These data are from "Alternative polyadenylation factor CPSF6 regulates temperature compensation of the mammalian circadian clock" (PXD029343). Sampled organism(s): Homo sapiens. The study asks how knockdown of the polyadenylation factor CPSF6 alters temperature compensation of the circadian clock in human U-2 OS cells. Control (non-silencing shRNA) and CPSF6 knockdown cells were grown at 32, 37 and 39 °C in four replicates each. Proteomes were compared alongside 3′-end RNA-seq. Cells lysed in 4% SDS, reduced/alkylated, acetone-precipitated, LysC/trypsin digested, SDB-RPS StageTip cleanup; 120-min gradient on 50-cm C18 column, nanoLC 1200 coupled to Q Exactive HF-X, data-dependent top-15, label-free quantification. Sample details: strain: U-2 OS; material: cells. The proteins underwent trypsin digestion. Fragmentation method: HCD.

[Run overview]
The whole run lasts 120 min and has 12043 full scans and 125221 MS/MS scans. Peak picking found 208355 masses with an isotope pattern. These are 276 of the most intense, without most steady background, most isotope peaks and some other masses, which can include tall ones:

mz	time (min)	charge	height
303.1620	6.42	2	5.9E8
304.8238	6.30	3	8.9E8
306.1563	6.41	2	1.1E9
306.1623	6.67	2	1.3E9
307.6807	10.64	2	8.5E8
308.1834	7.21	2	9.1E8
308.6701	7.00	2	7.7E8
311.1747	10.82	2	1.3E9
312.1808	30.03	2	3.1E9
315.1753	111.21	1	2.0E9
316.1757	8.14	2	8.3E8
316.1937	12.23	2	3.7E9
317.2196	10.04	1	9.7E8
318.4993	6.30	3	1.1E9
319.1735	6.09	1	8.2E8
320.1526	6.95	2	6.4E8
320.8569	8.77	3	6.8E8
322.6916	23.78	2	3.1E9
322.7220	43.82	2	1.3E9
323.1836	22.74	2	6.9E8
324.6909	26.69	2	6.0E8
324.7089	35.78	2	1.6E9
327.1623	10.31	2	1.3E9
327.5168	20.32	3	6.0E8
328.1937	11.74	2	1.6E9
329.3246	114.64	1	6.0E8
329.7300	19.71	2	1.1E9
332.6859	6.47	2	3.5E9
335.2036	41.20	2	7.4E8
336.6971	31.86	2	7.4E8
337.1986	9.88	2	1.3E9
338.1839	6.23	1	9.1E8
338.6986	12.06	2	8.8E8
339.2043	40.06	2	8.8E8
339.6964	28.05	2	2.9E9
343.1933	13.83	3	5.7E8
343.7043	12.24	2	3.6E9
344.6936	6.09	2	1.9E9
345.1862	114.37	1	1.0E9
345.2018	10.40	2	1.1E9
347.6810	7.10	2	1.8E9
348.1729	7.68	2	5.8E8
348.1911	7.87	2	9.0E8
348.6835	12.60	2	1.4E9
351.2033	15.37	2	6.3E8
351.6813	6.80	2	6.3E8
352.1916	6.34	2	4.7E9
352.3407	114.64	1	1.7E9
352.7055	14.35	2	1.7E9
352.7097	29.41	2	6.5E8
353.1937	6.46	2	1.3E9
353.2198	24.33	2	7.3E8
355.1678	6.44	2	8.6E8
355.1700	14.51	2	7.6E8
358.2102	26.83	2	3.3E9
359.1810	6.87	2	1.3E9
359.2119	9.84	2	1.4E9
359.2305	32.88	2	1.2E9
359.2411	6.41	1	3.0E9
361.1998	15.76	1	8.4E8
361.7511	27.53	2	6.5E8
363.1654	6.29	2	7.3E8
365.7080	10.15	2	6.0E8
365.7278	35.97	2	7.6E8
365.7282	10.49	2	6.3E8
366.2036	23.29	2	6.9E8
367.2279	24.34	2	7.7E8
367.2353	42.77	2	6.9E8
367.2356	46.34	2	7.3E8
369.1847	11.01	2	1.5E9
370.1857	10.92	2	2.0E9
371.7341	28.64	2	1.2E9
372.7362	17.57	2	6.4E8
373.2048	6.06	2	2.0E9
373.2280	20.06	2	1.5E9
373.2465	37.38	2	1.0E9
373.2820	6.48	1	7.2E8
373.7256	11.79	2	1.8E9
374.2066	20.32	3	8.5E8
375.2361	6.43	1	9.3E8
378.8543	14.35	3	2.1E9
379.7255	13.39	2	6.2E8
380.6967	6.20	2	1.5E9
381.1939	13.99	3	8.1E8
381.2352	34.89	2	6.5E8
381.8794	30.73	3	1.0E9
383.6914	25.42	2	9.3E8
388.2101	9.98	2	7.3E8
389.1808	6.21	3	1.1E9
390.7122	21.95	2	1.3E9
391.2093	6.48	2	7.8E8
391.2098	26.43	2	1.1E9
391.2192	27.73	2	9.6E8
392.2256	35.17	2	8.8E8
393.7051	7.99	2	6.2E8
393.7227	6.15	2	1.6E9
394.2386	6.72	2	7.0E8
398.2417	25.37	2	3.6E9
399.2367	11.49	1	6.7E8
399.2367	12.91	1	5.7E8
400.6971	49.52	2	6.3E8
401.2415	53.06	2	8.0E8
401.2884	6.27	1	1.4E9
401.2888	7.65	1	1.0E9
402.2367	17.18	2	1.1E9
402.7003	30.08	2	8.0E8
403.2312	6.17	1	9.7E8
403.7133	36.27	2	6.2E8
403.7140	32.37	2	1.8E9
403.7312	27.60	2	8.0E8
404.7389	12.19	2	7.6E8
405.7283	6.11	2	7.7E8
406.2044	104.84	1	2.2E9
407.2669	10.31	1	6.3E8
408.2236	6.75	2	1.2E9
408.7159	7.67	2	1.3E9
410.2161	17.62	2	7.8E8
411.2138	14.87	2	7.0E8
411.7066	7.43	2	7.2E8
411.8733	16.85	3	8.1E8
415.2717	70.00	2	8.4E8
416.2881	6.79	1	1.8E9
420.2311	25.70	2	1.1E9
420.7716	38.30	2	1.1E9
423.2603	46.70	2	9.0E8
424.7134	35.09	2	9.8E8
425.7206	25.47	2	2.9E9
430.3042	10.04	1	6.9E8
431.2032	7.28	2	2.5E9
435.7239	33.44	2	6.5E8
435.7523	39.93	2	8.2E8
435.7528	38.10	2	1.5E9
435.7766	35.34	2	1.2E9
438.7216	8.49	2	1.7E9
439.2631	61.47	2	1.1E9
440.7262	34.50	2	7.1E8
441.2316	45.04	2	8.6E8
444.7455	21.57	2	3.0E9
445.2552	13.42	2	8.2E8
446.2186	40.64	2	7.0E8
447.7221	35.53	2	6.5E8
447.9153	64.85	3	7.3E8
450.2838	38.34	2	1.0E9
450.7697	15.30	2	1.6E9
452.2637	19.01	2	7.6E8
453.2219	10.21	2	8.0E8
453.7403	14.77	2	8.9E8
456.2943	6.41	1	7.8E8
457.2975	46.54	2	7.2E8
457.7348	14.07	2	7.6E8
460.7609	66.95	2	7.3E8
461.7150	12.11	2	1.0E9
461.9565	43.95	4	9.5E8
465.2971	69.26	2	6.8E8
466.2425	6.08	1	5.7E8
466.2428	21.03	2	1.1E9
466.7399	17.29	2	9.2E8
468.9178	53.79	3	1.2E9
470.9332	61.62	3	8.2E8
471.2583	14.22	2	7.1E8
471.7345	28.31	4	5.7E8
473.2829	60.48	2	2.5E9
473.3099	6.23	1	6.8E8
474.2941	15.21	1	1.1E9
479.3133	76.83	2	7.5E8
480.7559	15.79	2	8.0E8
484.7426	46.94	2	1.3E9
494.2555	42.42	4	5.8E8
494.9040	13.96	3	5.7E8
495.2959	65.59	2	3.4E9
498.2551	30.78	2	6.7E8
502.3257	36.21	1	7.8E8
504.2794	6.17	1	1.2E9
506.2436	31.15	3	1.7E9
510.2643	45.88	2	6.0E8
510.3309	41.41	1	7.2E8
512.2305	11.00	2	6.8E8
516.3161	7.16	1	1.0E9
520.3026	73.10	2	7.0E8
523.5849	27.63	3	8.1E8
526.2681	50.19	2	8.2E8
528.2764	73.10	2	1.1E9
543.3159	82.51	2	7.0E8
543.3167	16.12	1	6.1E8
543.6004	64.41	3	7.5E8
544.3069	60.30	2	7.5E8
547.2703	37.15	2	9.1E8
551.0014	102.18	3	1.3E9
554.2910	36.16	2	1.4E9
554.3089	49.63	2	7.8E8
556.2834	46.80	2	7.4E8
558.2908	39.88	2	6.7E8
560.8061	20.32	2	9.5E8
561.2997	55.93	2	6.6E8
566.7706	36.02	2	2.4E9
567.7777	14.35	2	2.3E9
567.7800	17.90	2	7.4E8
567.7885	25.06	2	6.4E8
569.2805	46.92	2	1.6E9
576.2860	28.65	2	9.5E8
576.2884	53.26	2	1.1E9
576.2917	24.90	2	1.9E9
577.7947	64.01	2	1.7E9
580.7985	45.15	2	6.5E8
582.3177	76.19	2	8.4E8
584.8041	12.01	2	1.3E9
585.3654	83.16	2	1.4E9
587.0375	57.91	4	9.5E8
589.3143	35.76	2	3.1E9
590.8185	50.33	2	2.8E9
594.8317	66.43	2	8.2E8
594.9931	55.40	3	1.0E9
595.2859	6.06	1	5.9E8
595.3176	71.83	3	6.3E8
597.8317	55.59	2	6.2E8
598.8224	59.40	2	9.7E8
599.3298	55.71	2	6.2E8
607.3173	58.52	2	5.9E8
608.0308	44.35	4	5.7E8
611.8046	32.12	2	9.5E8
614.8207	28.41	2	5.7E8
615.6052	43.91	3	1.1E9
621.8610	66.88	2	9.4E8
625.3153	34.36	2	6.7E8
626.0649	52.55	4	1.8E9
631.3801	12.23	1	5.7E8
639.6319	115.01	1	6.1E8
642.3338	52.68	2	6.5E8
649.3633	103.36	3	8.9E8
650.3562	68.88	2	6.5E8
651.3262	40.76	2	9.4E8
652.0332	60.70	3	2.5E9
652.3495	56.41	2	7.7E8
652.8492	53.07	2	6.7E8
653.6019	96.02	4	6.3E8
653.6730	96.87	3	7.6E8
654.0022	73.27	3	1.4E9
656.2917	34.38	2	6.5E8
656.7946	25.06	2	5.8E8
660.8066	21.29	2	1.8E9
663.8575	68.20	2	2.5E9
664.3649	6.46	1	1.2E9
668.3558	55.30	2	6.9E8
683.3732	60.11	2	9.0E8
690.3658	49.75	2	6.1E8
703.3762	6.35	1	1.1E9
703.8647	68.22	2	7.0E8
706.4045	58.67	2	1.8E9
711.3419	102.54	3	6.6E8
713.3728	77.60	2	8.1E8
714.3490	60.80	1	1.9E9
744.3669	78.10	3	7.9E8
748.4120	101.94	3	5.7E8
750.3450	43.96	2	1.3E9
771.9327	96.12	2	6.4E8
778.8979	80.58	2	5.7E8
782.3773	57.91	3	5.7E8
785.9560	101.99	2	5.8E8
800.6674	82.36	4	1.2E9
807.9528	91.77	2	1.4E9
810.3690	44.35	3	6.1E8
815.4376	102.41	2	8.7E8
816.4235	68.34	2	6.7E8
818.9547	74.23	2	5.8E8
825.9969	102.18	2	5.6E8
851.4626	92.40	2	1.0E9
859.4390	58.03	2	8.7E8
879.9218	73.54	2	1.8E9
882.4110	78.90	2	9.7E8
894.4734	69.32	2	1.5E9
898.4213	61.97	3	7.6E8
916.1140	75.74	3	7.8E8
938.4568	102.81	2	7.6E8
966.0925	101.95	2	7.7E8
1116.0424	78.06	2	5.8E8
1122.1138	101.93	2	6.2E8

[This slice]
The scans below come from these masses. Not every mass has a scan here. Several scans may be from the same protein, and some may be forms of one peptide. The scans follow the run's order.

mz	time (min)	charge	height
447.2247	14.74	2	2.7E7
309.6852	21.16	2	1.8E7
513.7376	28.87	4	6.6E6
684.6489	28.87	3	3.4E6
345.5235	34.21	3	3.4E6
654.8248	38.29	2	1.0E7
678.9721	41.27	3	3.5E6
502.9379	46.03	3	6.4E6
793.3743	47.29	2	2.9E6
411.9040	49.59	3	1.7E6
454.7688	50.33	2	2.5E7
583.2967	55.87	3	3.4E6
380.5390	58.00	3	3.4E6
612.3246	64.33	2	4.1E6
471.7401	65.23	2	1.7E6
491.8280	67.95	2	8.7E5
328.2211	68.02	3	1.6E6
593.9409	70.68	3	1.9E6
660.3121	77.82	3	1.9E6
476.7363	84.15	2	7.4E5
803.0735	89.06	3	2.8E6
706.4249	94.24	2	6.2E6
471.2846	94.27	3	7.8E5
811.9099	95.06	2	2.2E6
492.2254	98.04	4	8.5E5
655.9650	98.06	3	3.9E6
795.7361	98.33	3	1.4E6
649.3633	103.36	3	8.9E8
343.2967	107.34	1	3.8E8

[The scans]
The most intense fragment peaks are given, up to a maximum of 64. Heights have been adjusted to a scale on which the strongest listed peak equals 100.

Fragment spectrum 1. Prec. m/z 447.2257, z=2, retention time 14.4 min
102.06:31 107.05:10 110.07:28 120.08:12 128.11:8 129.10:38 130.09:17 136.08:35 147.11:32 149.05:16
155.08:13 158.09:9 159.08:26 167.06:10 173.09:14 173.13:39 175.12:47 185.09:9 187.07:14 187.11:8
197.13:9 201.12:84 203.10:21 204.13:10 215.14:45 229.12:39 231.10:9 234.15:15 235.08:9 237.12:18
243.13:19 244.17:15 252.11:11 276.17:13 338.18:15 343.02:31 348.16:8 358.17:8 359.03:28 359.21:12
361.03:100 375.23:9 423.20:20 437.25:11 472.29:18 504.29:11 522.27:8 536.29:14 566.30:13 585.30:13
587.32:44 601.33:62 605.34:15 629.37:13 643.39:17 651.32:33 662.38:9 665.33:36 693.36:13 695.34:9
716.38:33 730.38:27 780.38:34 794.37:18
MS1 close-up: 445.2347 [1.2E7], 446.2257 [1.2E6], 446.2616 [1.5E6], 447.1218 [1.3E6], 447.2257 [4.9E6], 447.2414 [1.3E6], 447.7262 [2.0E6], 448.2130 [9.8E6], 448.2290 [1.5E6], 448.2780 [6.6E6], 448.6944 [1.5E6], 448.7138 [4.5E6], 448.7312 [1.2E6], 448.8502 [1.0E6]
Candidate: VEEITM(+15.99)R (very strong, 99%)
Fragment matches: [(102.06, "immonium E"), (158.09, "y1-NH3+"), (175.12, "y1+"), (201.12, "a2+"), (229.12, "b2+"), (358.17, "b3+"), (359.21, "y3-CH4SO+"), (423.20, "y3+"), (472.29, "y4-CH4SO+"), (536.29, "y4+"), (601.33, "y5-CH4SO+"), (665.33, "y5+"), (730.38, "y6-CH4SO+"), (794.37, "y6+")]

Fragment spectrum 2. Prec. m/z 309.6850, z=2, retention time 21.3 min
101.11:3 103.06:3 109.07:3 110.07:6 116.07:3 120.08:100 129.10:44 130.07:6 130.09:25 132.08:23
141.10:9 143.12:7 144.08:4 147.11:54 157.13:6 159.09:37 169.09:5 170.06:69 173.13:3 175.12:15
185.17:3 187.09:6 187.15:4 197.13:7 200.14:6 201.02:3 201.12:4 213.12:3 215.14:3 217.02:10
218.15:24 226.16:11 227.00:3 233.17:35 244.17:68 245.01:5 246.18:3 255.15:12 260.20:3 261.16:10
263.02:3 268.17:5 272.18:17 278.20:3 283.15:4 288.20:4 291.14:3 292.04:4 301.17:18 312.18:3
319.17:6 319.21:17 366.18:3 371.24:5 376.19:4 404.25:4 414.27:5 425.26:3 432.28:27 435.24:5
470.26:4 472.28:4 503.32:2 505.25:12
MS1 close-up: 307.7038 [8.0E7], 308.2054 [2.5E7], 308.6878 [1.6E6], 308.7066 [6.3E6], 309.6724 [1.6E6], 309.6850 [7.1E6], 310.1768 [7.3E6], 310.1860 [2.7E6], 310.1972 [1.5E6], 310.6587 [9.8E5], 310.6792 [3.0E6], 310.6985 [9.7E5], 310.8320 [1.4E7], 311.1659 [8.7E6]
Candidate: no confident match

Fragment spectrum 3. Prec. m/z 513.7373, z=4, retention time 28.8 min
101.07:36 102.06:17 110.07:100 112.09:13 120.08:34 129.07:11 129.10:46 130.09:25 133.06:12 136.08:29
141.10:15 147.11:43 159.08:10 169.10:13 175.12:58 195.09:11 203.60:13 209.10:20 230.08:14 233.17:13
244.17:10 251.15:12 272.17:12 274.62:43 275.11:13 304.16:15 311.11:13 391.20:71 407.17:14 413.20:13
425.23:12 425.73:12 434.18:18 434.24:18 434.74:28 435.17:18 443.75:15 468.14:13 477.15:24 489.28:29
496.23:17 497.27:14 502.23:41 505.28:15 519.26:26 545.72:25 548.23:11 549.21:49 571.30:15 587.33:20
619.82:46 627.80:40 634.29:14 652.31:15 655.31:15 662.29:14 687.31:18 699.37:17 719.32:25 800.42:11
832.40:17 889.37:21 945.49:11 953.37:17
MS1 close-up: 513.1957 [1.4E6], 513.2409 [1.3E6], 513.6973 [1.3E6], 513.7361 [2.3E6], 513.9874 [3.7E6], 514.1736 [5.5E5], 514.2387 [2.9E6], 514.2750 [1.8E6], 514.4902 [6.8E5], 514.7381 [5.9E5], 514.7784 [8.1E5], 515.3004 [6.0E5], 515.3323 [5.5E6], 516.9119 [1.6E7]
Candidate: QEGHNLGLLHGDM(+15.99)DQSER (strong, 90%)
Fragment matches: [(101.07, "a1+"), (102.06, "immonium E"), (110.07, "immonium H"), (112.09, "immonium R-NH3"), (175.12, "y1+"), (195.09, "GH internal"), (251.15, "LH internal"), (274.62, "b5-H2O++"), (304.16, "y2+"), (391.20, "y3+"), (434.18, "b4-H2O+"), (435.17, "b4-NH3+"), (502.23, "y4-NH3+"), (519.26, "y4+"), (545.72, "y9++"), (548.23, "b5-H2O+"), (549.21, "b5-NH3+"), (627.80, "b12-NH3++"), (655.31, "y12-CH4SO++"), (662.29, "b6-NH3+"), (687.31, "y12++"), (719.32, "b7-NH3+"), (832.40, "b8-NH3+"), (889.37, "y8-CH4SO+"), (945.49, "b9-NH3+"), (953.37, "y8+")]

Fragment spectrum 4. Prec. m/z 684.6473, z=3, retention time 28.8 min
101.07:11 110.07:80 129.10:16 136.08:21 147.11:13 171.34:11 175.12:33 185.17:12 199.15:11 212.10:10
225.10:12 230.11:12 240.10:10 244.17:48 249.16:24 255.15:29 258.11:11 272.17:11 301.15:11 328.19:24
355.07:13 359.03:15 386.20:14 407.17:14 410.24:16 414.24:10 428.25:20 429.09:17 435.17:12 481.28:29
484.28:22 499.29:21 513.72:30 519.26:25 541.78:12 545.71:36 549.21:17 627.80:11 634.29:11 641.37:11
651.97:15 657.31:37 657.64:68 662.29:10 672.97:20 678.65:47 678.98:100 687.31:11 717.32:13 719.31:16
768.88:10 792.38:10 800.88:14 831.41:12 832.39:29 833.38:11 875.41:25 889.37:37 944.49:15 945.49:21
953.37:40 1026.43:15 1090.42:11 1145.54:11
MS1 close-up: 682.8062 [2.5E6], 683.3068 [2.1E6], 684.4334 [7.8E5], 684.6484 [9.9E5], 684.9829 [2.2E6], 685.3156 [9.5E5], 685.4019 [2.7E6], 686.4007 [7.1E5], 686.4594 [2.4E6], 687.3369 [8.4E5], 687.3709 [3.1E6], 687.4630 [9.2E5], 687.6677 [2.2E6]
The same neutral mass as scan 3, at another charge and at about the same time. Shared peaks include scan 3's y1+, y4+, y8+, y9++ and y12++.
Candidate: QEGHNLGLLHGDM(+15.99)DQSER (strong, 90%)
Fragment matches: [(101.07, "a1+"), (110.07, "immonium H"), (175.12, "y1+"), (230.11, "a2+"), (240.10, "b2-H2O+"), (258.11, "b2+"), (435.17, "b4-NH3+"), (513.72, "y9-CH4SO++"), (519.26, "y4+"), (541.78, "b10-NH3++"), (545.71, "y9++"), (549.21, "b5-NH3+"), (627.80, "b12-NH3++"), (634.29, "y5+"), (662.29, "b6-NH3+"), (678.65, "parent-H2O+++"), (678.98, "parent-NH3+++"), (687.31, "y12++"), (717.32, "y6-CH4SO+"), (719.31, "b7-NH3+"), (768.88, "y14-CH4SO++"), (800.88, "y14++"), (831.41, "b8-H2O+"), (832.39, "b8-NH3+"), (889.37, "y8-CH4SO+"), (944.49, "b9-H2O+"), (945.49, "b9-NH3+"), (953.37, "y8+"), (1026.43, "y9-CH4SO+"), (1090.42, "y9+")]

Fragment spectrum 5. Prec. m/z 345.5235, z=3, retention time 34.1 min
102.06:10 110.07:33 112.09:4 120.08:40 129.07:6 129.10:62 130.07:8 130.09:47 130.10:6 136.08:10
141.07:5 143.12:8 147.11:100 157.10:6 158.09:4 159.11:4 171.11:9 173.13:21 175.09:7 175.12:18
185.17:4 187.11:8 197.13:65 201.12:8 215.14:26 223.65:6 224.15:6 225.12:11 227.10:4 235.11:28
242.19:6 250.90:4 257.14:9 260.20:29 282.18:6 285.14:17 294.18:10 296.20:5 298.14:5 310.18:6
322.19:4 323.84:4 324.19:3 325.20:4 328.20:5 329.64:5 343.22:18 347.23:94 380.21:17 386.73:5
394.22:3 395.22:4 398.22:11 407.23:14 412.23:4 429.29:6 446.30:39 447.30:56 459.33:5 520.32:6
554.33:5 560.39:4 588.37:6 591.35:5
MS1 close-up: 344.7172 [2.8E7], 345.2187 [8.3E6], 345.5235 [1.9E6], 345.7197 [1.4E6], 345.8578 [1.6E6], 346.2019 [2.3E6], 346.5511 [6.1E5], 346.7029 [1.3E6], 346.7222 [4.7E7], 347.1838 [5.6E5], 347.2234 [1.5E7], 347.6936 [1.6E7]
Candidate: DFSPEALKK (strong, 95%)
Fragment matches: [(102.06, "immonium E"), (120.08, "immonium F"), (129.10, "y1-H2O+"), (130.09, "y1-NH3+"), (130.10, "y1-H2O+ M+1"), (147.11, "y1+"), (235.11, "a2+"), (298.14, "PEA internal"), (343.22, "y6++"), (386.73, "y7++"), (459.33, "y4+"), (588.37, "y5+")]

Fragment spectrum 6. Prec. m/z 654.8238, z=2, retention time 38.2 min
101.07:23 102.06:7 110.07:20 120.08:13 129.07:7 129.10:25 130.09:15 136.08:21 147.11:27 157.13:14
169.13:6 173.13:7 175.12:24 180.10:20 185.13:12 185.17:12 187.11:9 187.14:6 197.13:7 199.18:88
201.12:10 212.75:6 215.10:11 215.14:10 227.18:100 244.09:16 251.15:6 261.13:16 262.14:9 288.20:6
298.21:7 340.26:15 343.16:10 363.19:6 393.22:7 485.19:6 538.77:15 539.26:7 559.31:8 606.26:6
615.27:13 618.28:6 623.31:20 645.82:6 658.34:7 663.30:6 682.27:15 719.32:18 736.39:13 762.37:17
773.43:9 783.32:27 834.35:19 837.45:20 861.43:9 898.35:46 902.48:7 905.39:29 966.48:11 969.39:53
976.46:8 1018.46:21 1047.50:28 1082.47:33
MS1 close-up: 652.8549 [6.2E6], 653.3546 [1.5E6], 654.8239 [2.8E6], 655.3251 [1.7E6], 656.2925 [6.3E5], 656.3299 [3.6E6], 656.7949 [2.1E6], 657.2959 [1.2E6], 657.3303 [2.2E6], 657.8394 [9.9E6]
Candidate: ILIAN(+0.98)TGM(+15.99)DTDK (very strong, 99%)
Fragment matches: [(129.10, "y1-H2O+"), (130.09, "y1-NH3+"), (147.11, "y1+"), (157.13, "IA-CO internal"), (185.13, "IA internal"), (199.18, "a2+"), (227.18, "b2+"), (262.14, "y2+"), (298.21, "LIA internal"), (340.26, "b3+"), (363.19, "y3+"), (485.19, "y9++"), (618.28, "y6-CH4SO+"), (645.82, "parent-H2O++"), (682.27, "y6+"), (719.32, "y7-CH4SO+"), (783.32, "y7+"), (834.35, "y8-CH4SO+"), (898.35, "y8+"), (905.39, "y9-CH4SO+"), (969.39, "y9+"), (1018.46, "y10-CH4SO+"), (1047.50, "b10+"), (1082.47, "y10+")]

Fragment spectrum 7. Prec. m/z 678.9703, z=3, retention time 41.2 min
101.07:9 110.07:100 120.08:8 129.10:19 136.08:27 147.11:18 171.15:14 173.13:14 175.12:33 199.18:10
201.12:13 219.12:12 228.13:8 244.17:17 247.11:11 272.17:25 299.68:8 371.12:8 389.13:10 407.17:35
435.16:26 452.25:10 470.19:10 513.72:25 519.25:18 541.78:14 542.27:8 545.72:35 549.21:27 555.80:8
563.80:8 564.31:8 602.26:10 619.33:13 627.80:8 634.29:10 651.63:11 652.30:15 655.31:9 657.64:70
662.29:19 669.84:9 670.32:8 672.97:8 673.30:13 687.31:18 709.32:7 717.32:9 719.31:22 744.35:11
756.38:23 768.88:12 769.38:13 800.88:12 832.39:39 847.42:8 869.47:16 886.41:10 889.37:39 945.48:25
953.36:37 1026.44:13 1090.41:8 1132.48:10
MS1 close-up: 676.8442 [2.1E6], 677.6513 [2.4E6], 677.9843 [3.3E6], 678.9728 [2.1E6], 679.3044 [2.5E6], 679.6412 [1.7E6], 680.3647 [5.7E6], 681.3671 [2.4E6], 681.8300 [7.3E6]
Compared with scan 4, this peptide measures about 17.03 Da lighter. Shared peaks include scan 4's y1+, y4+, y5+, y8+, y9+, y9++, y12++ and y14++.
Candidate: (-17.03)-QEGHNLGLLHGDM(+15.99)DQSER (very strong, 99%)
Fragment matches: [(101.07, "immonium Q"), (110.07, "immonium H"), (175.12, "y1+"), (228.13, "NL internal"), (407.17, "a4+"), (435.16, "b4+"), (513.72, "y9-CH4SO++"), (519.25, "y4+"), (541.78, "b10++"), (545.72, "y9++"), (549.21, "b5+"), (602.26, "y10++"), (627.80, "b12++"), (634.29, "y5+"), (655.31, "y12-CH4SO++"), (657.64, "parent-CH4SO+++"), (662.29, "b6+"), (672.97, "parent-H2O+++"), (673.30, "parent-NH3+++"), (687.31, "y12++"), (717.32, "y6-CH4SO+"), (719.31, "b7+"), (768.88, "y14-CH4SO++"), (769.38, "y14-CH4SO++ M+1"), (800.88, "y14++"), (832.39, "b8+"), (889.37, "y8-CH4SO+"), (945.48, "b9+"), (953.36, "y8+"), (1090.41, "y9+")]

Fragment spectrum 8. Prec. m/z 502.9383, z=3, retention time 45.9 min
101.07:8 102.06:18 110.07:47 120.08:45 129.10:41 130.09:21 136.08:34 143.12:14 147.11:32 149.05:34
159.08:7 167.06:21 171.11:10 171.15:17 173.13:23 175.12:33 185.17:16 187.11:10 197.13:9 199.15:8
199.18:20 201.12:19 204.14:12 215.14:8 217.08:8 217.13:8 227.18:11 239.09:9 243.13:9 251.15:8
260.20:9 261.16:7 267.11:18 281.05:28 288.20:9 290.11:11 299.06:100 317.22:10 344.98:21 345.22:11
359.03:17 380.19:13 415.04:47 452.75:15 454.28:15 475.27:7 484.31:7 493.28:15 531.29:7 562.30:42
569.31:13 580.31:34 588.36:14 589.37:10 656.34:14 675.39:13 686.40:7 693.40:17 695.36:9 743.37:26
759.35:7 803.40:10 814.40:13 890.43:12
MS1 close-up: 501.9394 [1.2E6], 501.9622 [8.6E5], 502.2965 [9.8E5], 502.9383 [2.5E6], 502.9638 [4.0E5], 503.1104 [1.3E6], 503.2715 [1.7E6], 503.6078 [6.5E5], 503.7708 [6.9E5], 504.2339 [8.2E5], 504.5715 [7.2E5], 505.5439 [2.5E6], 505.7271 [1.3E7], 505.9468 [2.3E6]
Candidate: HELLSLASSN(+0.98)HLGK (very strong, 99%)
Fragment matches: [(102.06, "immonium E"), (110.07, "immonium H"), (129.10, "y1-H2O+"), (130.09, "y1-NH3+"), (147.11, "y1+"), (187.11, "y2-NH3+"), (204.14, "y2+"), (267.11, "b2+"), (317.22, "y3+"), (380.19, "b3+"), (454.28, "y4+"), (475.27, "b4-H2O+"), (493.28, "b4+"), (562.30, "b5-H2O+"), (569.31, "y5+"), (580.31, "b5+"), (656.34, "y6+"), (675.39, "b6-H2O+"), (693.40, "b6+"), (743.37, "y7+"), (814.40, "y8+")]

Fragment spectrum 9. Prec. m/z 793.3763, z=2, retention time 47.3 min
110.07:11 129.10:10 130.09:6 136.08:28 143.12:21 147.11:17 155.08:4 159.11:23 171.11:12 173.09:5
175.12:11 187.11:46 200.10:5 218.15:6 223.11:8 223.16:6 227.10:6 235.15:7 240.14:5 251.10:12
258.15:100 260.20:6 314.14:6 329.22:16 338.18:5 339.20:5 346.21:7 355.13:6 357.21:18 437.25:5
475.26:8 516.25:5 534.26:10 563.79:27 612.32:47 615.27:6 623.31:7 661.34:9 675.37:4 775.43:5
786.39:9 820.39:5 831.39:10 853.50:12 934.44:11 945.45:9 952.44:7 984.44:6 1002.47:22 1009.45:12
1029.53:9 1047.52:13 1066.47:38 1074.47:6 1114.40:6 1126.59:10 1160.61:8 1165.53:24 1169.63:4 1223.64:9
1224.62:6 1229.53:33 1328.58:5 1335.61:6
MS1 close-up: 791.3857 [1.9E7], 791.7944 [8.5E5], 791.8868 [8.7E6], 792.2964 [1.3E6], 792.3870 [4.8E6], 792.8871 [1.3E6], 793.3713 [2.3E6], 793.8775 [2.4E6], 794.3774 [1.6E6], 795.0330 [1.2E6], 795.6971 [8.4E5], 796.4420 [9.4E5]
Candidate: SVAVYGGGSM(+15.99)WEQAK (very strong, 99%)
Fragment matches: [(129.10, "y1-H2O+"), (130.09, "y1-NH3+"), (136.08, "immonium Y"), (143.12, "VA-CO internal"), (147.11, "y1+"), (159.11, "a2+"), (171.11, "VA internal"), (187.11, "b2+"), (200.10, "QA internal"), (218.15, "y2+"), (240.14, "b3-H2O+"), (258.15, "b3+"), (329.22, "a4+"), (339.20, "b4-H2O+"), (346.21, "y3+"), (357.21, "b4+"), (475.26, "y4+"), (615.27, "y11++"), (661.34, "y5+"), (945.45, "y9-CH4SO+"), (1002.47, "y10-CH4SO+"), (1009.45, "y9+"), (1066.47, "y10+"), (1165.53, "y11-CH4SO+"), (1229.53, "y11+")]

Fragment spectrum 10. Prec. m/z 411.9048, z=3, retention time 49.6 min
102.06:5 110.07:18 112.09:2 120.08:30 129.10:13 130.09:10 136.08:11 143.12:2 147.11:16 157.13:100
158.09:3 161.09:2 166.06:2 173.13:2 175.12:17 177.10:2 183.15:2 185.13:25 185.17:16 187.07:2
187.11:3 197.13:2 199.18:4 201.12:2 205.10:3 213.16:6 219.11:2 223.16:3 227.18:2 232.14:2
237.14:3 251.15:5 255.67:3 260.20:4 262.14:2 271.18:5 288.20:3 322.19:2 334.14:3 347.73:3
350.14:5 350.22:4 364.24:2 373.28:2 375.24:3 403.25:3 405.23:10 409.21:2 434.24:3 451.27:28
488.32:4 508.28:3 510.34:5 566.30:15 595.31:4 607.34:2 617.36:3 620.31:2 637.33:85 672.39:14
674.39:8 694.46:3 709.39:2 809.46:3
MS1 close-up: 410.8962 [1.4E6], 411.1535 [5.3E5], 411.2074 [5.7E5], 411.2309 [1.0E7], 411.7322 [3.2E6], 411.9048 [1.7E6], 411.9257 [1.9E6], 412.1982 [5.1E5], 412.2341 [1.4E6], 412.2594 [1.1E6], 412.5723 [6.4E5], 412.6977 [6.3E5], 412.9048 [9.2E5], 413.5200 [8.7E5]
Candidate: GS(-18.01)GNLEAIHIIK (very weak, 25%); else GSGNLE(-18.01)AIHIIK (very weak, 15%)
The site of the modification is ambiguous.
Fragment matches, assuming the first: [(102.06, "immonium E"), (110.07, "immonium H"), (129.10, "y1-H2O+"), (130.09, "y1-NH3+"), (147.11, "y1+"), (166.06, "b3-H2O+"), (255.67, "y4++"), (260.20, "y2+"), (347.73, "y6++"), (373.28, "y3+"), (403.25, "y7-H2O++"), (510.34, "y4+"), (694.46, "y6+")]

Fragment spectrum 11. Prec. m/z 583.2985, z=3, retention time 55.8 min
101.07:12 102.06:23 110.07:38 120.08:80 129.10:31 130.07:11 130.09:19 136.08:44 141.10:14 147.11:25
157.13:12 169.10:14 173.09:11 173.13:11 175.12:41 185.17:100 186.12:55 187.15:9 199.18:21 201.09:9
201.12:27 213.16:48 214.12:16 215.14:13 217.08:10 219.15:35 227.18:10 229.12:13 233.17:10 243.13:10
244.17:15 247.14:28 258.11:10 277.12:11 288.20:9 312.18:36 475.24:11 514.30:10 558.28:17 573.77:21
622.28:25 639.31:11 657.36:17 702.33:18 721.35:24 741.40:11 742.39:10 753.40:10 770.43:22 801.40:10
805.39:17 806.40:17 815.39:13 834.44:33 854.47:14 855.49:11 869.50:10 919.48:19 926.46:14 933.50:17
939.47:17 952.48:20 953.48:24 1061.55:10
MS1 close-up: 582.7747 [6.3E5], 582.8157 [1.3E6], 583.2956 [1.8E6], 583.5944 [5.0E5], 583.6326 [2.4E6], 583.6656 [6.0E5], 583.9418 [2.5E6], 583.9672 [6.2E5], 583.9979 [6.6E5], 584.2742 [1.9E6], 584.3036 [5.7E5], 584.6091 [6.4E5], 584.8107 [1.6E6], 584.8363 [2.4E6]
Candidate: VLESEEQVLVM(+15.99)YHR (very strong, 99%)
Fragment matches: [(101.07, "immonium Q"), (102.06, "immonium E"), (110.07, "immonium H"), (136.08, "immonium Y"), (175.12, "y1+"), (185.17, "a2+"), (213.16, "b2+"), (312.18, "y2+"), (475.24, "y3+"), (558.28, "b5+"), (622.28, "y4+"), (721.35, "y5+"), (770.43, "y6-CH4SO+"), (815.39, "b7+"), (834.44, "y6+"), (869.50, "y7-CH4SO+"), (933.50, "y7+"), (1061.55, "y8+")]

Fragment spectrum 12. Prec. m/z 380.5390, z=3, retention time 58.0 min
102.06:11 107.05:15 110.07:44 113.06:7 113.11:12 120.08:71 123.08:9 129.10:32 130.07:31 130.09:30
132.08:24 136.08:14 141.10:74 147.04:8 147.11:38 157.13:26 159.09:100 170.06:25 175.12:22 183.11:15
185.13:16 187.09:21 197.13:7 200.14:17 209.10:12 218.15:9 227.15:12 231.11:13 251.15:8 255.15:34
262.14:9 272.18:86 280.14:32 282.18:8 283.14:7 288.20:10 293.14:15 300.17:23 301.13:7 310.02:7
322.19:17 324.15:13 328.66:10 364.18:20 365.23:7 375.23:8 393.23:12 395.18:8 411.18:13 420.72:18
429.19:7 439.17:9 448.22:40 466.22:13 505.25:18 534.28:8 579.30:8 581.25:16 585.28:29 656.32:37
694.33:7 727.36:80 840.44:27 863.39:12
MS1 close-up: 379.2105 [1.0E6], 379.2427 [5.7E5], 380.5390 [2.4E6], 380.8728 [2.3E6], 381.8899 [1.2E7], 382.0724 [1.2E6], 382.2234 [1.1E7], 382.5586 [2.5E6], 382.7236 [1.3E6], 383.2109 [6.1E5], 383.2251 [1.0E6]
Candidate: IWLAAHWDK (very strong, 98%)
Fragment matches: [(110.07, "immonium H"), (129.10, "y1-H2O+"), (130.09, "y1-NH3+"), (147.11, "y1+"), (157.13, "LA-CO internal"), (159.09, "immonium W"), (185.13, "LA internal"), (209.10, "AH internal"), (262.14, "y2+"), (272.18, "a2+"), (280.14, "AAH internal"), (293.14, "y4++"), (300.17, "b2+"), (324.15, "HW internal"), (328.66, "y5++"), (364.18, "y6++"), (393.23, "LAAH internal"), (395.18, "AHW internal"), (420.72, "y7++"), (439.17, "HWD internal"), (448.22, "y3+"), (466.22, "AAHW internal"), (505.25, "y8-NH3++"), (585.28, "y4+"), (656.32, "y5+"), (727.36, "y6+"), (840.44, "y7+")]

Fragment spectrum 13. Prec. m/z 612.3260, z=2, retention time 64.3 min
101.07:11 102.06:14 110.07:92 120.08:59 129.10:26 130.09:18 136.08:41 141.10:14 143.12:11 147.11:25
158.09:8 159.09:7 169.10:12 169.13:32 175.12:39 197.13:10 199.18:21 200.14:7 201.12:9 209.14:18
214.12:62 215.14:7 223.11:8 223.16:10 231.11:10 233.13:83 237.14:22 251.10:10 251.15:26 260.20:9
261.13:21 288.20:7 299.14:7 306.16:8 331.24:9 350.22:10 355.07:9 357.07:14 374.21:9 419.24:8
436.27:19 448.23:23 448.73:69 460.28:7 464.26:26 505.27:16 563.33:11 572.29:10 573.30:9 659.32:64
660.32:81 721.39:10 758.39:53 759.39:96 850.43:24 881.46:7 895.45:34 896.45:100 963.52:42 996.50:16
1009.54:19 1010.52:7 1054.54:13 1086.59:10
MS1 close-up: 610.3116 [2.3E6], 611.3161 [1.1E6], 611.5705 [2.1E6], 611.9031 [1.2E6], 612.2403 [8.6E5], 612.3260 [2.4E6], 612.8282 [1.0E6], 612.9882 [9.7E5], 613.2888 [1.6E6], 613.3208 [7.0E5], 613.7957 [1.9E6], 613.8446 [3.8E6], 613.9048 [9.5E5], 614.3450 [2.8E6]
Candidate: M(+15.99)IIENFEALK (very strong, 99%)
Fragment matches: [(102.06, "immonium E"), (120.08, "immonium F"), (129.10, "y1-H2O+"), (130.09, "y1-NH3+"), (147.11, "y1+"), (197.13, "b2-CH4SO+"), (233.13, "a2+"), (260.20, "y2+"), (261.13, "b2+"), (331.24, "y3+"), (374.21, "b3+"), (460.28, "y4+"), (721.39, "y6+"), (850.43, "y7+"), (963.52, "y8+")]

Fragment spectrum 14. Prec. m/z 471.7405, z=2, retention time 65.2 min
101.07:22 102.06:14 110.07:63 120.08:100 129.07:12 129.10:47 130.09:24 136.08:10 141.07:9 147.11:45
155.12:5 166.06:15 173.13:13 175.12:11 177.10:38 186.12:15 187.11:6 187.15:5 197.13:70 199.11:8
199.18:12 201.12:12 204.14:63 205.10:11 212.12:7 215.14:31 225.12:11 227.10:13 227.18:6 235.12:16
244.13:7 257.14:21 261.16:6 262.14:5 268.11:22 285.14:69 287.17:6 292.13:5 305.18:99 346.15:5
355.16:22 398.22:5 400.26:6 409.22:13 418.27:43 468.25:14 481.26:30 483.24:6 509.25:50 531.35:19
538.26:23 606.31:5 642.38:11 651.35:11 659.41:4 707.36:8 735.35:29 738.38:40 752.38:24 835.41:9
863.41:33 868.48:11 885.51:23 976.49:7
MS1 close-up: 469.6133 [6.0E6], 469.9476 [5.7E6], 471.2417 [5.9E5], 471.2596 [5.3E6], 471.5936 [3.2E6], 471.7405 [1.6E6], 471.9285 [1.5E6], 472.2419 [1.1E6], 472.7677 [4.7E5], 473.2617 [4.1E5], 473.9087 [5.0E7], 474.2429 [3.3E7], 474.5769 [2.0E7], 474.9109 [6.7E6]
Candidate: GFSLESFR (very strong, 99%)
Fragment matches: [(102.06, "immonium E"), (120.08, "immonium F"), (175.12, "y1+"), (177.10, "a2+"), (205.10, "b2+"), (292.13, "b3+"), (409.22, "y3+"), (538.26, "y4+"), (651.35, "y5+"), (738.38, "y6+")]

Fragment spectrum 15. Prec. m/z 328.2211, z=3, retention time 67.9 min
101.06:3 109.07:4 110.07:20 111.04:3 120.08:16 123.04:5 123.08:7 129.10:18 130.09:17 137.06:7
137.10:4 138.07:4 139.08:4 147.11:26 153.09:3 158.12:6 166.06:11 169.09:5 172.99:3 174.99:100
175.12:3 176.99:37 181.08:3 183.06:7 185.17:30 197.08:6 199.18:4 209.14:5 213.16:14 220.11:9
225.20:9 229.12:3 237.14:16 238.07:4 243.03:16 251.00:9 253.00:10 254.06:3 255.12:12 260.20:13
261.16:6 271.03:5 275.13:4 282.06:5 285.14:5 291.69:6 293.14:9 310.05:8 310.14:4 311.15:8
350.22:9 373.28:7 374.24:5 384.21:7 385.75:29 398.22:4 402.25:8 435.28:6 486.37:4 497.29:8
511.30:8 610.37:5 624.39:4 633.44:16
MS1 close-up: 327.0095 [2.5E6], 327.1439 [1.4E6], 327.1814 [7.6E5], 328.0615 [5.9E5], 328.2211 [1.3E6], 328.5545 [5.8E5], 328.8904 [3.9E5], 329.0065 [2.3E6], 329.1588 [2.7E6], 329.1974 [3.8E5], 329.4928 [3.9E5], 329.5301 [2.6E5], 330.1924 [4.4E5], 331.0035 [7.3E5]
Candidate: LVHFLLLK (very strong, 99%)
Fragment matches: [(110.07, "immonium H"), (120.08, "immonium F"), (129.10, "y1-H2O+"), (130.09, "y1-NH3+"), (147.11, "y1+"), (185.17, "a2+"), (213.16, "b2+"), (260.20, "y2+"), (350.22, "b3+"), (373.28, "y3+"), (374.24, "FLL internal"), (384.21, "VHF internal"), (385.75, "y6++"), (398.22, "HFL internal"), (435.28, "y7++"), (486.37, "y4+"), (497.29, "b4+"), (511.30, "HFLL internal"), (610.37, "b5+"), (633.44, "y5+")]

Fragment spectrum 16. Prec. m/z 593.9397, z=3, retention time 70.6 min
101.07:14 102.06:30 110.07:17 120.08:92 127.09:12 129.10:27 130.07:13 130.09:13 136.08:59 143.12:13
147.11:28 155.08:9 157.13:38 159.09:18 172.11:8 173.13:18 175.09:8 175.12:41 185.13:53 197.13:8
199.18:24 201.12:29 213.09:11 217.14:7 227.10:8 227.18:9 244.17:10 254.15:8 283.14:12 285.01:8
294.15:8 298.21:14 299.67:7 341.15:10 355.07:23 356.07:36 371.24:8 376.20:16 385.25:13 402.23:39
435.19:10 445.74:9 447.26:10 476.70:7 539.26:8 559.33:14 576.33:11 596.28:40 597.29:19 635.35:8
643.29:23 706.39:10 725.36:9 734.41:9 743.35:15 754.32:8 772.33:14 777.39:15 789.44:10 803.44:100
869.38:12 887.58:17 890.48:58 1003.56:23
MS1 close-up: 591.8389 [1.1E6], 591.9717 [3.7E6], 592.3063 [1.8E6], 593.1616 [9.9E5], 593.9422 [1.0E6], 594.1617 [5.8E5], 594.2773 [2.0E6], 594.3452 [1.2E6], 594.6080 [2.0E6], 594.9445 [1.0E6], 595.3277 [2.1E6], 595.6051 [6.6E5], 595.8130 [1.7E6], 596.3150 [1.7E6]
Candidate: APWIEQEGPEYW(+3.99)DR (weak, 40%)
Fragment matches: [(101.07, "immonium Q"), (102.06, "immonium E"), (136.08, "immonium Y"), (159.09, "immonium W"), (175.12, "y1+"), (435.19, "y6++"), (597.29, "b5+"), (643.29, "y4+"), (725.36, "b6+"), (754.32, "y5-H2O+"), (772.33, "y5+"), (869.38, "y6+")]

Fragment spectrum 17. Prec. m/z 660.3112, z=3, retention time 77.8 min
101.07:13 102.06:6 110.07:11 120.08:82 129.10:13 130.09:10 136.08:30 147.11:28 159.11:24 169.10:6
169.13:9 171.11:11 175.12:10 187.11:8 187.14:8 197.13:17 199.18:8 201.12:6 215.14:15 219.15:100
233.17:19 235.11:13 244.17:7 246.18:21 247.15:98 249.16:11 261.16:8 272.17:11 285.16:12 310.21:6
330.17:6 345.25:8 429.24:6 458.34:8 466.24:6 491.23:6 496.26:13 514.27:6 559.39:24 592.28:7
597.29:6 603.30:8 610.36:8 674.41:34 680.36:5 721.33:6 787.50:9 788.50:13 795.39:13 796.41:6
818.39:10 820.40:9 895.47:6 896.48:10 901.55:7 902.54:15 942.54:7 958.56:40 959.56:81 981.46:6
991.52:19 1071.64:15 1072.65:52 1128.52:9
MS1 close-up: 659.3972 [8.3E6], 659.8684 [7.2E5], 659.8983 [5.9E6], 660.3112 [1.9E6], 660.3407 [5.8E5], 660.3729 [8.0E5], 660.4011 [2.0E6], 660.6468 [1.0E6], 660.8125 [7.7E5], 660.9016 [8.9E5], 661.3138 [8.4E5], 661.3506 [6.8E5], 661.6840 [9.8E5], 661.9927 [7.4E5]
Candidate: SVQM(+15.99)FELFYSQHFSGR (strong, 90%)
Fragment matches: [(101.07, "immonium Q"), (102.06, "immonium E"), (110.07, "immonium H"), (120.08, "immonium F"), (136.08, "immonium Y"), (159.11, "a2+"), (169.10, "b2-H2O+"), (175.12, "y1+"), (187.11, "b2+"), (466.24, "y4+"), (491.23, "y8++"), (603.30, "y5+"), (818.39, "y7+"), (981.46, "y8+"), (1128.52, "y9+")]

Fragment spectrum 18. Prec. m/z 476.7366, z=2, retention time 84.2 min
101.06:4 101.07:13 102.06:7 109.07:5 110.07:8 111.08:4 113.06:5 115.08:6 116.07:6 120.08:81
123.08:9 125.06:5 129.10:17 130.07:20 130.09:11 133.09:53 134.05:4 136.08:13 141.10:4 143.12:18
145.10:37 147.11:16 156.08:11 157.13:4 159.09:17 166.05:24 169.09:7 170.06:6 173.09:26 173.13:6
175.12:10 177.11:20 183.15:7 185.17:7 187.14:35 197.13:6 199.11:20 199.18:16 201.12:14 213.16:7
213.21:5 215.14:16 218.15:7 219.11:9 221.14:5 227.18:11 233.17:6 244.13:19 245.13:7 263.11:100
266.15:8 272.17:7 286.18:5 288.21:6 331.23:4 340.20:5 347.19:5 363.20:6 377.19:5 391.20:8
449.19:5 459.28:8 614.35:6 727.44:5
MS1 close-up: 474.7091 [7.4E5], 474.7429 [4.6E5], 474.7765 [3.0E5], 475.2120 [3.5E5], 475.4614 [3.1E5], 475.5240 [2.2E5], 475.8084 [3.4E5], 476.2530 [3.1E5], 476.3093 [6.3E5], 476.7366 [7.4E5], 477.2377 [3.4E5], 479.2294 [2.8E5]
Candidate: TAAFIWPM(+15.99) (very strong, 99%)
Fragment matches: [(102.06, "y1-CH4SO+"), (120.08, "immonium F"), (145.10, "a2+"), (159.09, "immonium W"), (166.05, "y1+"), (173.09, "b2+"), (199.11, "y2-CH4SO+"), (244.13, "b3+"), (263.11, "y2+"), (363.20, "a4+"), (391.20, "b4+"), (449.19, "y3+")]

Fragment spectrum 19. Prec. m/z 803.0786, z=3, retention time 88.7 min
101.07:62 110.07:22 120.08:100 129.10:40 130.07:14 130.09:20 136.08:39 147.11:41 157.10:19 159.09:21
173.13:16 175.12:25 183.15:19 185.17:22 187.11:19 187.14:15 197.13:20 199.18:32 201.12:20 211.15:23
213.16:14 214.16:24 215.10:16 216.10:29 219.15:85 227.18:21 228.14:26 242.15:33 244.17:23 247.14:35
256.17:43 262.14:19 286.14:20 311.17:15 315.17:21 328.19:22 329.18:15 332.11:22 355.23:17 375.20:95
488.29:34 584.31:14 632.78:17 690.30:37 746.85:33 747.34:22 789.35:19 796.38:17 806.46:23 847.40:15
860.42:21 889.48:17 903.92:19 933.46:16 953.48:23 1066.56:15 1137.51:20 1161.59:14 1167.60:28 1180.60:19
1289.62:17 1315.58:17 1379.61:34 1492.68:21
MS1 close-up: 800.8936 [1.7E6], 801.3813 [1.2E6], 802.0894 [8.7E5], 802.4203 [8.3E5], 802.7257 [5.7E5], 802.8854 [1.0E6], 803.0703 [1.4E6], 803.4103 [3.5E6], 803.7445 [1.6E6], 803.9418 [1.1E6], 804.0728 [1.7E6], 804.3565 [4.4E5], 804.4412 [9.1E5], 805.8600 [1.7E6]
Candidate: FVQLINTVLN(+0.98)GDQHFM(+15.99)SALDK (strong, 95%)
Fragment matches: [(101.07, "immonium Q"), (110.07, "immonium H"), (120.08, "immonium F"), (129.10, "y1-H2O+"), (130.09, "y1-NH3+"), (147.11, "y1+"), (219.15, "a2+"), (247.14, "b2+"), (262.14, "y2+"), (286.14, "LN(+0.98)G internal"), (311.17, "INT-H2O internal"), (315.17, "NTV internal"), (328.19, "VLN(+0.98) internal"), (329.18, "INT internal"), (355.23, "QLI internal"), (375.20, "b3+"), (488.29, "b4+"), (632.78, "y11++"), (690.30, "y12++"), (746.85, "y13++"), (796.38, "y14++"), (903.92, "y16++"), (1379.61, "y12+"), (1492.68, "y13+")]

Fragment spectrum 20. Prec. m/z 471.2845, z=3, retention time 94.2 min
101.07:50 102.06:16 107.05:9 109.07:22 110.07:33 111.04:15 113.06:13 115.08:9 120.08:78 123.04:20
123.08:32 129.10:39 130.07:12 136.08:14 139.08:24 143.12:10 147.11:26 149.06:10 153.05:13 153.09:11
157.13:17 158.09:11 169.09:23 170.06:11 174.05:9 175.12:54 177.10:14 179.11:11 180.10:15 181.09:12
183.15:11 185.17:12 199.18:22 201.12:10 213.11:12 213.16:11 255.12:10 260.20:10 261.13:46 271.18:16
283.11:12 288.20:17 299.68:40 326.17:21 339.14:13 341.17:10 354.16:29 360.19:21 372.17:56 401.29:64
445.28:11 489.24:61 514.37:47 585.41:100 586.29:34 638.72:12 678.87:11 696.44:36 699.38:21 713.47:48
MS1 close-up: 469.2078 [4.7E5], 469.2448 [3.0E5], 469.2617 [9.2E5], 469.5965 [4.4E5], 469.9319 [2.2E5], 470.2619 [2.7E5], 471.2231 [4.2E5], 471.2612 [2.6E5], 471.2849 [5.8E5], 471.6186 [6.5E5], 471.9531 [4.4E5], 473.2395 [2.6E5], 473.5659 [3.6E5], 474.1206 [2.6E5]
Candidate: LM(+15.99)VEPLQAILIR (very strong, 99%)
Fragment matches: [(101.07, "immonium Q"), (102.06, "immonium E"), (158.09, "y1-NH3+"), (175.12, "y1+"), (261.13, "b2+"), (271.18, "y2-NH3+"), (288.20, "y2+"), (326.17, "VEP internal"), (360.19, "b3+"), (401.29, "y3+"), (489.24, "b4+"), (514.37, "y4+"), (585.41, "y5+"), (586.29, "b5+"), (696.44, "y6-NH3+"), (699.38, "b6+"), (713.47, "y6+")]

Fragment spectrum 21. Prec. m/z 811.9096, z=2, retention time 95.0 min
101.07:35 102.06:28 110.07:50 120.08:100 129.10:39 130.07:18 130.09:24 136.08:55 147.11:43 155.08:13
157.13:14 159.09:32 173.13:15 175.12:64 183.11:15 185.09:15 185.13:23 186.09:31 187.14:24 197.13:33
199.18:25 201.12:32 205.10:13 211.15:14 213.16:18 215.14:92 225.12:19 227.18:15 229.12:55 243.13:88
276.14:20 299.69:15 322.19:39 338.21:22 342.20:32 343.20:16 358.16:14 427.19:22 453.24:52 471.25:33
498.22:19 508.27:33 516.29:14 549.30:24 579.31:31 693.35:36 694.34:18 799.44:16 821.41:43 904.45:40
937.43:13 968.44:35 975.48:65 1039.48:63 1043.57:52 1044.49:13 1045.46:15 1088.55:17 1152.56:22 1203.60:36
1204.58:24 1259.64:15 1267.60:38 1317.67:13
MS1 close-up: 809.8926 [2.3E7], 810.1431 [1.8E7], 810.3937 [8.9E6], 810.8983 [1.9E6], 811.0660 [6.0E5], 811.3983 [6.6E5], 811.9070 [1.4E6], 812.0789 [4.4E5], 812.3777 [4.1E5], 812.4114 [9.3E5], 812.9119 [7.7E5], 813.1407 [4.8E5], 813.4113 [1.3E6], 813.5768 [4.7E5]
Candidate: ELLDLAM(+15.99)QNAWFR (very strong, 99%)
Fragment matches: [(101.07, "immonium Q"), (102.06, "a1+"), (120.08, "immonium F"), (157.13, "LA-CO internal"), (159.09, "immonium W"), (175.12, "y1+"), (185.13, "LA internal"), (186.09, "NA internal"), (199.18, "LL-CO internal"), (201.12, "LD-CO internal"), (215.14, "a2+"), (225.12, "b2-H2O+"), (227.18, "LL internal"), (229.12, "LD internal"), (243.13, "b2+"), (322.19, "y2+"), (338.21, "b3-H2O+"), (342.20, "LLD internal"), (453.24, "b4-H2O+"), (471.25, "b4+"), (508.27, "y3+"), (579.31, "y4+"), (693.35, "y5+"), (821.41, "y6+"), (904.45, "y7-CH4SO+"), (968.44, "y7+"), (975.48, "y8-CH4SO+"), (1039.48, "y8+"), (1044.49, "b9+"), (1152.56, "y9+"), (1203.60, "y10-CH4SO+"), (1267.60, "y10+")]

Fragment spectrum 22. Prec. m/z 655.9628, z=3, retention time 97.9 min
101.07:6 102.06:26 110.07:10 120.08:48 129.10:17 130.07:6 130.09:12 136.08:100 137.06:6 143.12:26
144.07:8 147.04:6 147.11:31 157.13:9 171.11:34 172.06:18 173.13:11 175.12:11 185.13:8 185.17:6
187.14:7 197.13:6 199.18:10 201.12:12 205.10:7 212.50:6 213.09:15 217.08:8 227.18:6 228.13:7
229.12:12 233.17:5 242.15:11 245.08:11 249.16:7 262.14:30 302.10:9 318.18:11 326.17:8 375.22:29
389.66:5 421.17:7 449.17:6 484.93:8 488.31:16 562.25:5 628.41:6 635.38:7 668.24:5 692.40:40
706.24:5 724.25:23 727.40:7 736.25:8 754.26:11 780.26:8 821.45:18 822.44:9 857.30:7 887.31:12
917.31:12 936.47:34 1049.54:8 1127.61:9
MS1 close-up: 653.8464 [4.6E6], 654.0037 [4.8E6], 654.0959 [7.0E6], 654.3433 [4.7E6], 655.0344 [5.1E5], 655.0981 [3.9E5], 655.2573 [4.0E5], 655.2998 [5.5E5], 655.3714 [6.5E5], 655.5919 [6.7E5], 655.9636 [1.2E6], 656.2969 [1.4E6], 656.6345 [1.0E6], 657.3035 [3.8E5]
Candidate: LGGSLADSYLDEGFLLDK with an iron(III) ion in place of three protons (+52.911 Da) (unlocalised) (strong, 90%)
Fragment matches: [(102.06, "immonium E"), (120.08, "immonium F"), (129.10, "y1-H2O+"), (130.09, "y1-NH3+"), (136.08, "immonium Y"), (143.12, "a2+"), (147.11, "y1+"), (157.13, "LA-CO internal"), (171.11, "b2+"), (173.13, "SL-CO internal"), (185.13, "LA internal"), (199.18, "LL-CO internal"), (201.12, "SL internal"), (205.10, "GF internal"), (217.08, "DE-CO internal"), (227.18, "LL internal"), (228.13, "b3+"), (229.12, "LD internal"), (245.08, "DE internal"), (262.14, "y2+"), (302.10, "DEG internal"), (318.18, "GFL internal"), (375.22, "y3+"), (449.17, "DEGF internal"), (488.31, "y4+"), (635.38, "y5+"), (692.40, "y6+"), (736.25, "b8-H2O+"), (754.26, "b8+"), (821.45, "y7+"), (936.47, "y8+"), (1049.54, "y9+")]

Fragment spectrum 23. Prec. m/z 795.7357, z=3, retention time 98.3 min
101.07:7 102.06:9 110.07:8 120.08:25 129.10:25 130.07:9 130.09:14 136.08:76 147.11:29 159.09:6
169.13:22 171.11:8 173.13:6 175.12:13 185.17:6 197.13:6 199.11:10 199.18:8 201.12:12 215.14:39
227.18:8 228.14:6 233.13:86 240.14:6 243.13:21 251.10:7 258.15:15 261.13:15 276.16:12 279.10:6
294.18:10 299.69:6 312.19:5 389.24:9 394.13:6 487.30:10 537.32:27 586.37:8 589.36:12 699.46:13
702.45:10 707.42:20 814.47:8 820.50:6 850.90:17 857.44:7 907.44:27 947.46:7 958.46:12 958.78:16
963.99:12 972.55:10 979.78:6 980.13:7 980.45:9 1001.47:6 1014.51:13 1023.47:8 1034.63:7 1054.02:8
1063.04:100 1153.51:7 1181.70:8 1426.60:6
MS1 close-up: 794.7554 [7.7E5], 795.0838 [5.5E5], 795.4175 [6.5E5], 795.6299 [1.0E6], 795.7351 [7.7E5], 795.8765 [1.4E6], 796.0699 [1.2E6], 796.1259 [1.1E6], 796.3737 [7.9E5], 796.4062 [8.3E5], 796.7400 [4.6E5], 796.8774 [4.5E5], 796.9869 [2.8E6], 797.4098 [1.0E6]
Candidate: M(+15.99)LPTIIADNAGYDSADLVAQLR, carrying a sodium ion in place of a proton (+21.982 Da) at an undetermined site (strong, 90%)
Fragment matches: [(101.07, "immonium Q"), (136.08, "immonium Y"), (171.11, "VA internal"), (175.12, "y1+"), (197.13, "b2-CH4SO+"), (199.11, "PT internal"), (199.18, "II-CO internal"), (215.14, "TI internal"), (227.18, "II internal"), (233.13, "a2+"), (251.10, "YD-CO internal"), (261.13, "b2+"), (279.10, "YD internal"), (294.18, "b3-CH4SO+"), (312.19, "LPT internal"), (487.30, "y4+"), (586.37, "y5+"), (699.46, "y6+"), (850.90, "y16++"), (907.44, "y17++"), (963.99, "y18++"), (972.55, "y9+"), (1014.51, "y19++"), (1054.02, "y20-H2O++"), (1063.04, "y20++")]

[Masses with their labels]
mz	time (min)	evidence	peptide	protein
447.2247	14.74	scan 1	VEEITM(+15.99)R	RAD21
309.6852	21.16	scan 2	not assigned	-
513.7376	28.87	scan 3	QEGHNLGLLHGDM(+15.99)DQSER	DDX42
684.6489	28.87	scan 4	QEGHNLGLLHGDM(+15.99)DQSER	DDX42
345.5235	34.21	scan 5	DFSPEALKK	EIF3H
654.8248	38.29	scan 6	ILIAN(+0.98)TGM(+15.99)DTDK	CCT2
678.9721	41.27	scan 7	(-17.03)-QEGHNLGLLHGDM(+15.99)DQSER	DDX42
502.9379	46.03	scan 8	HELLSLASSN(+0.98)HLGK	EIF3H
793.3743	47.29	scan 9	SVAVYGGGSM(+15.99)WEQAK	DDX42
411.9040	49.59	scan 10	GS(-18.01)GNLEAIHIIK (only a guess)	CCT2, if the peptide is right
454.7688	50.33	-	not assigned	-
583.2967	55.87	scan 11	VLESEEQVLVM(+15.99)YHR	CUL2
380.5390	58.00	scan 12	IWLAAHWDK	RAD21
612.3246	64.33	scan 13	M(+15.99)IIENFEALK	RBM26
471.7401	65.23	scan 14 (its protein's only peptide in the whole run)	GFSLESFR	DSN1 (rests on one peptide)
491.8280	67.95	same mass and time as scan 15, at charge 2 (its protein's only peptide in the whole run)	LVHFLLLK	MAGEA2 (or a close relative) (rests on one peptide)
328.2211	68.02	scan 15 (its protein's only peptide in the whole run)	LVHFLLLK	MAGEA2 (or a close relative) (rests on one peptide)
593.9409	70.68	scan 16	APWIEQEGPEYW(+3.99)DR (only a guess)	HLA-B, if the peptide is right
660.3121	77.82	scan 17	SVQM(+15.99)FELFYSQHFSGR	CUL2
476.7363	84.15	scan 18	TAAFIWPM(+15.99)	DDX42
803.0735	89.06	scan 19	FVQLINTVLN(+0.98)GDQHFM(+15.99)SALDK	CUL2
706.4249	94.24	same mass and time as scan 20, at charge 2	LM(+15.99)VEPLQAILIR	CUL2
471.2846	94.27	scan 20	LM(+15.99)VEPLQAILIR	CUL2
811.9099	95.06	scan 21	ELLDLAM(+15.99)QNAWFR	DDX42
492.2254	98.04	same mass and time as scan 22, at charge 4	LGGSLADSYLDEGFLLDK plus an iron(III) ion in place of three protons (+52.911 Da), site not determined	CCT2
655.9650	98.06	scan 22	LGGSLADSYLDEGFLLDK with an iron(III) ion in place of three protons (+52.911 Da) (unlocalised)	CCT2
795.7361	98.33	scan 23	M(+15.99)LPTIIADNAGYDSADLVAQLR plus a sodium ion in place of a proton (+21.982 Da), site not determined	CCT2
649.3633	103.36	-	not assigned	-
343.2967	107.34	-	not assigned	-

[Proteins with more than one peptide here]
- Scans 1 and 12: 2 peptides of Double-strand-break repair protein rad21 homolog (RAD21, O60216). These scans cover residues 17-25 and 140-146 of its 631 residues.
- Scans 3, 4, 7, 9, 18 and 21: 4 peptides of ATP-dependent RNA helicase DDX42 (DDX42, Q86XP3). These scans cover residues 304-311, 357-371, 520-537 and 627-639 of its 938 residues.
- Scans 5 and 8: 2 peptides of Eukaryotic translation initiation factor 3 subunit H (EIF3H, O15372). These scans cover residues 181-189 and 228-241 of its 352 residues.
- Scans 6, 22 and 23: 3 peptides of T-complex protein 1 subunit beta (CCT2, P78371). These scans cover residues 205-222, 237-248 and 445-466 of its 535 residues. Scan 10 may belong here too.
- Scans 11, 17, 19 and 20: 4 peptides of Cullin-2 (CUL2, Q13617). These scans cover residues 76-89, 150-161, 350-370 and 536-551 of its 745 residues.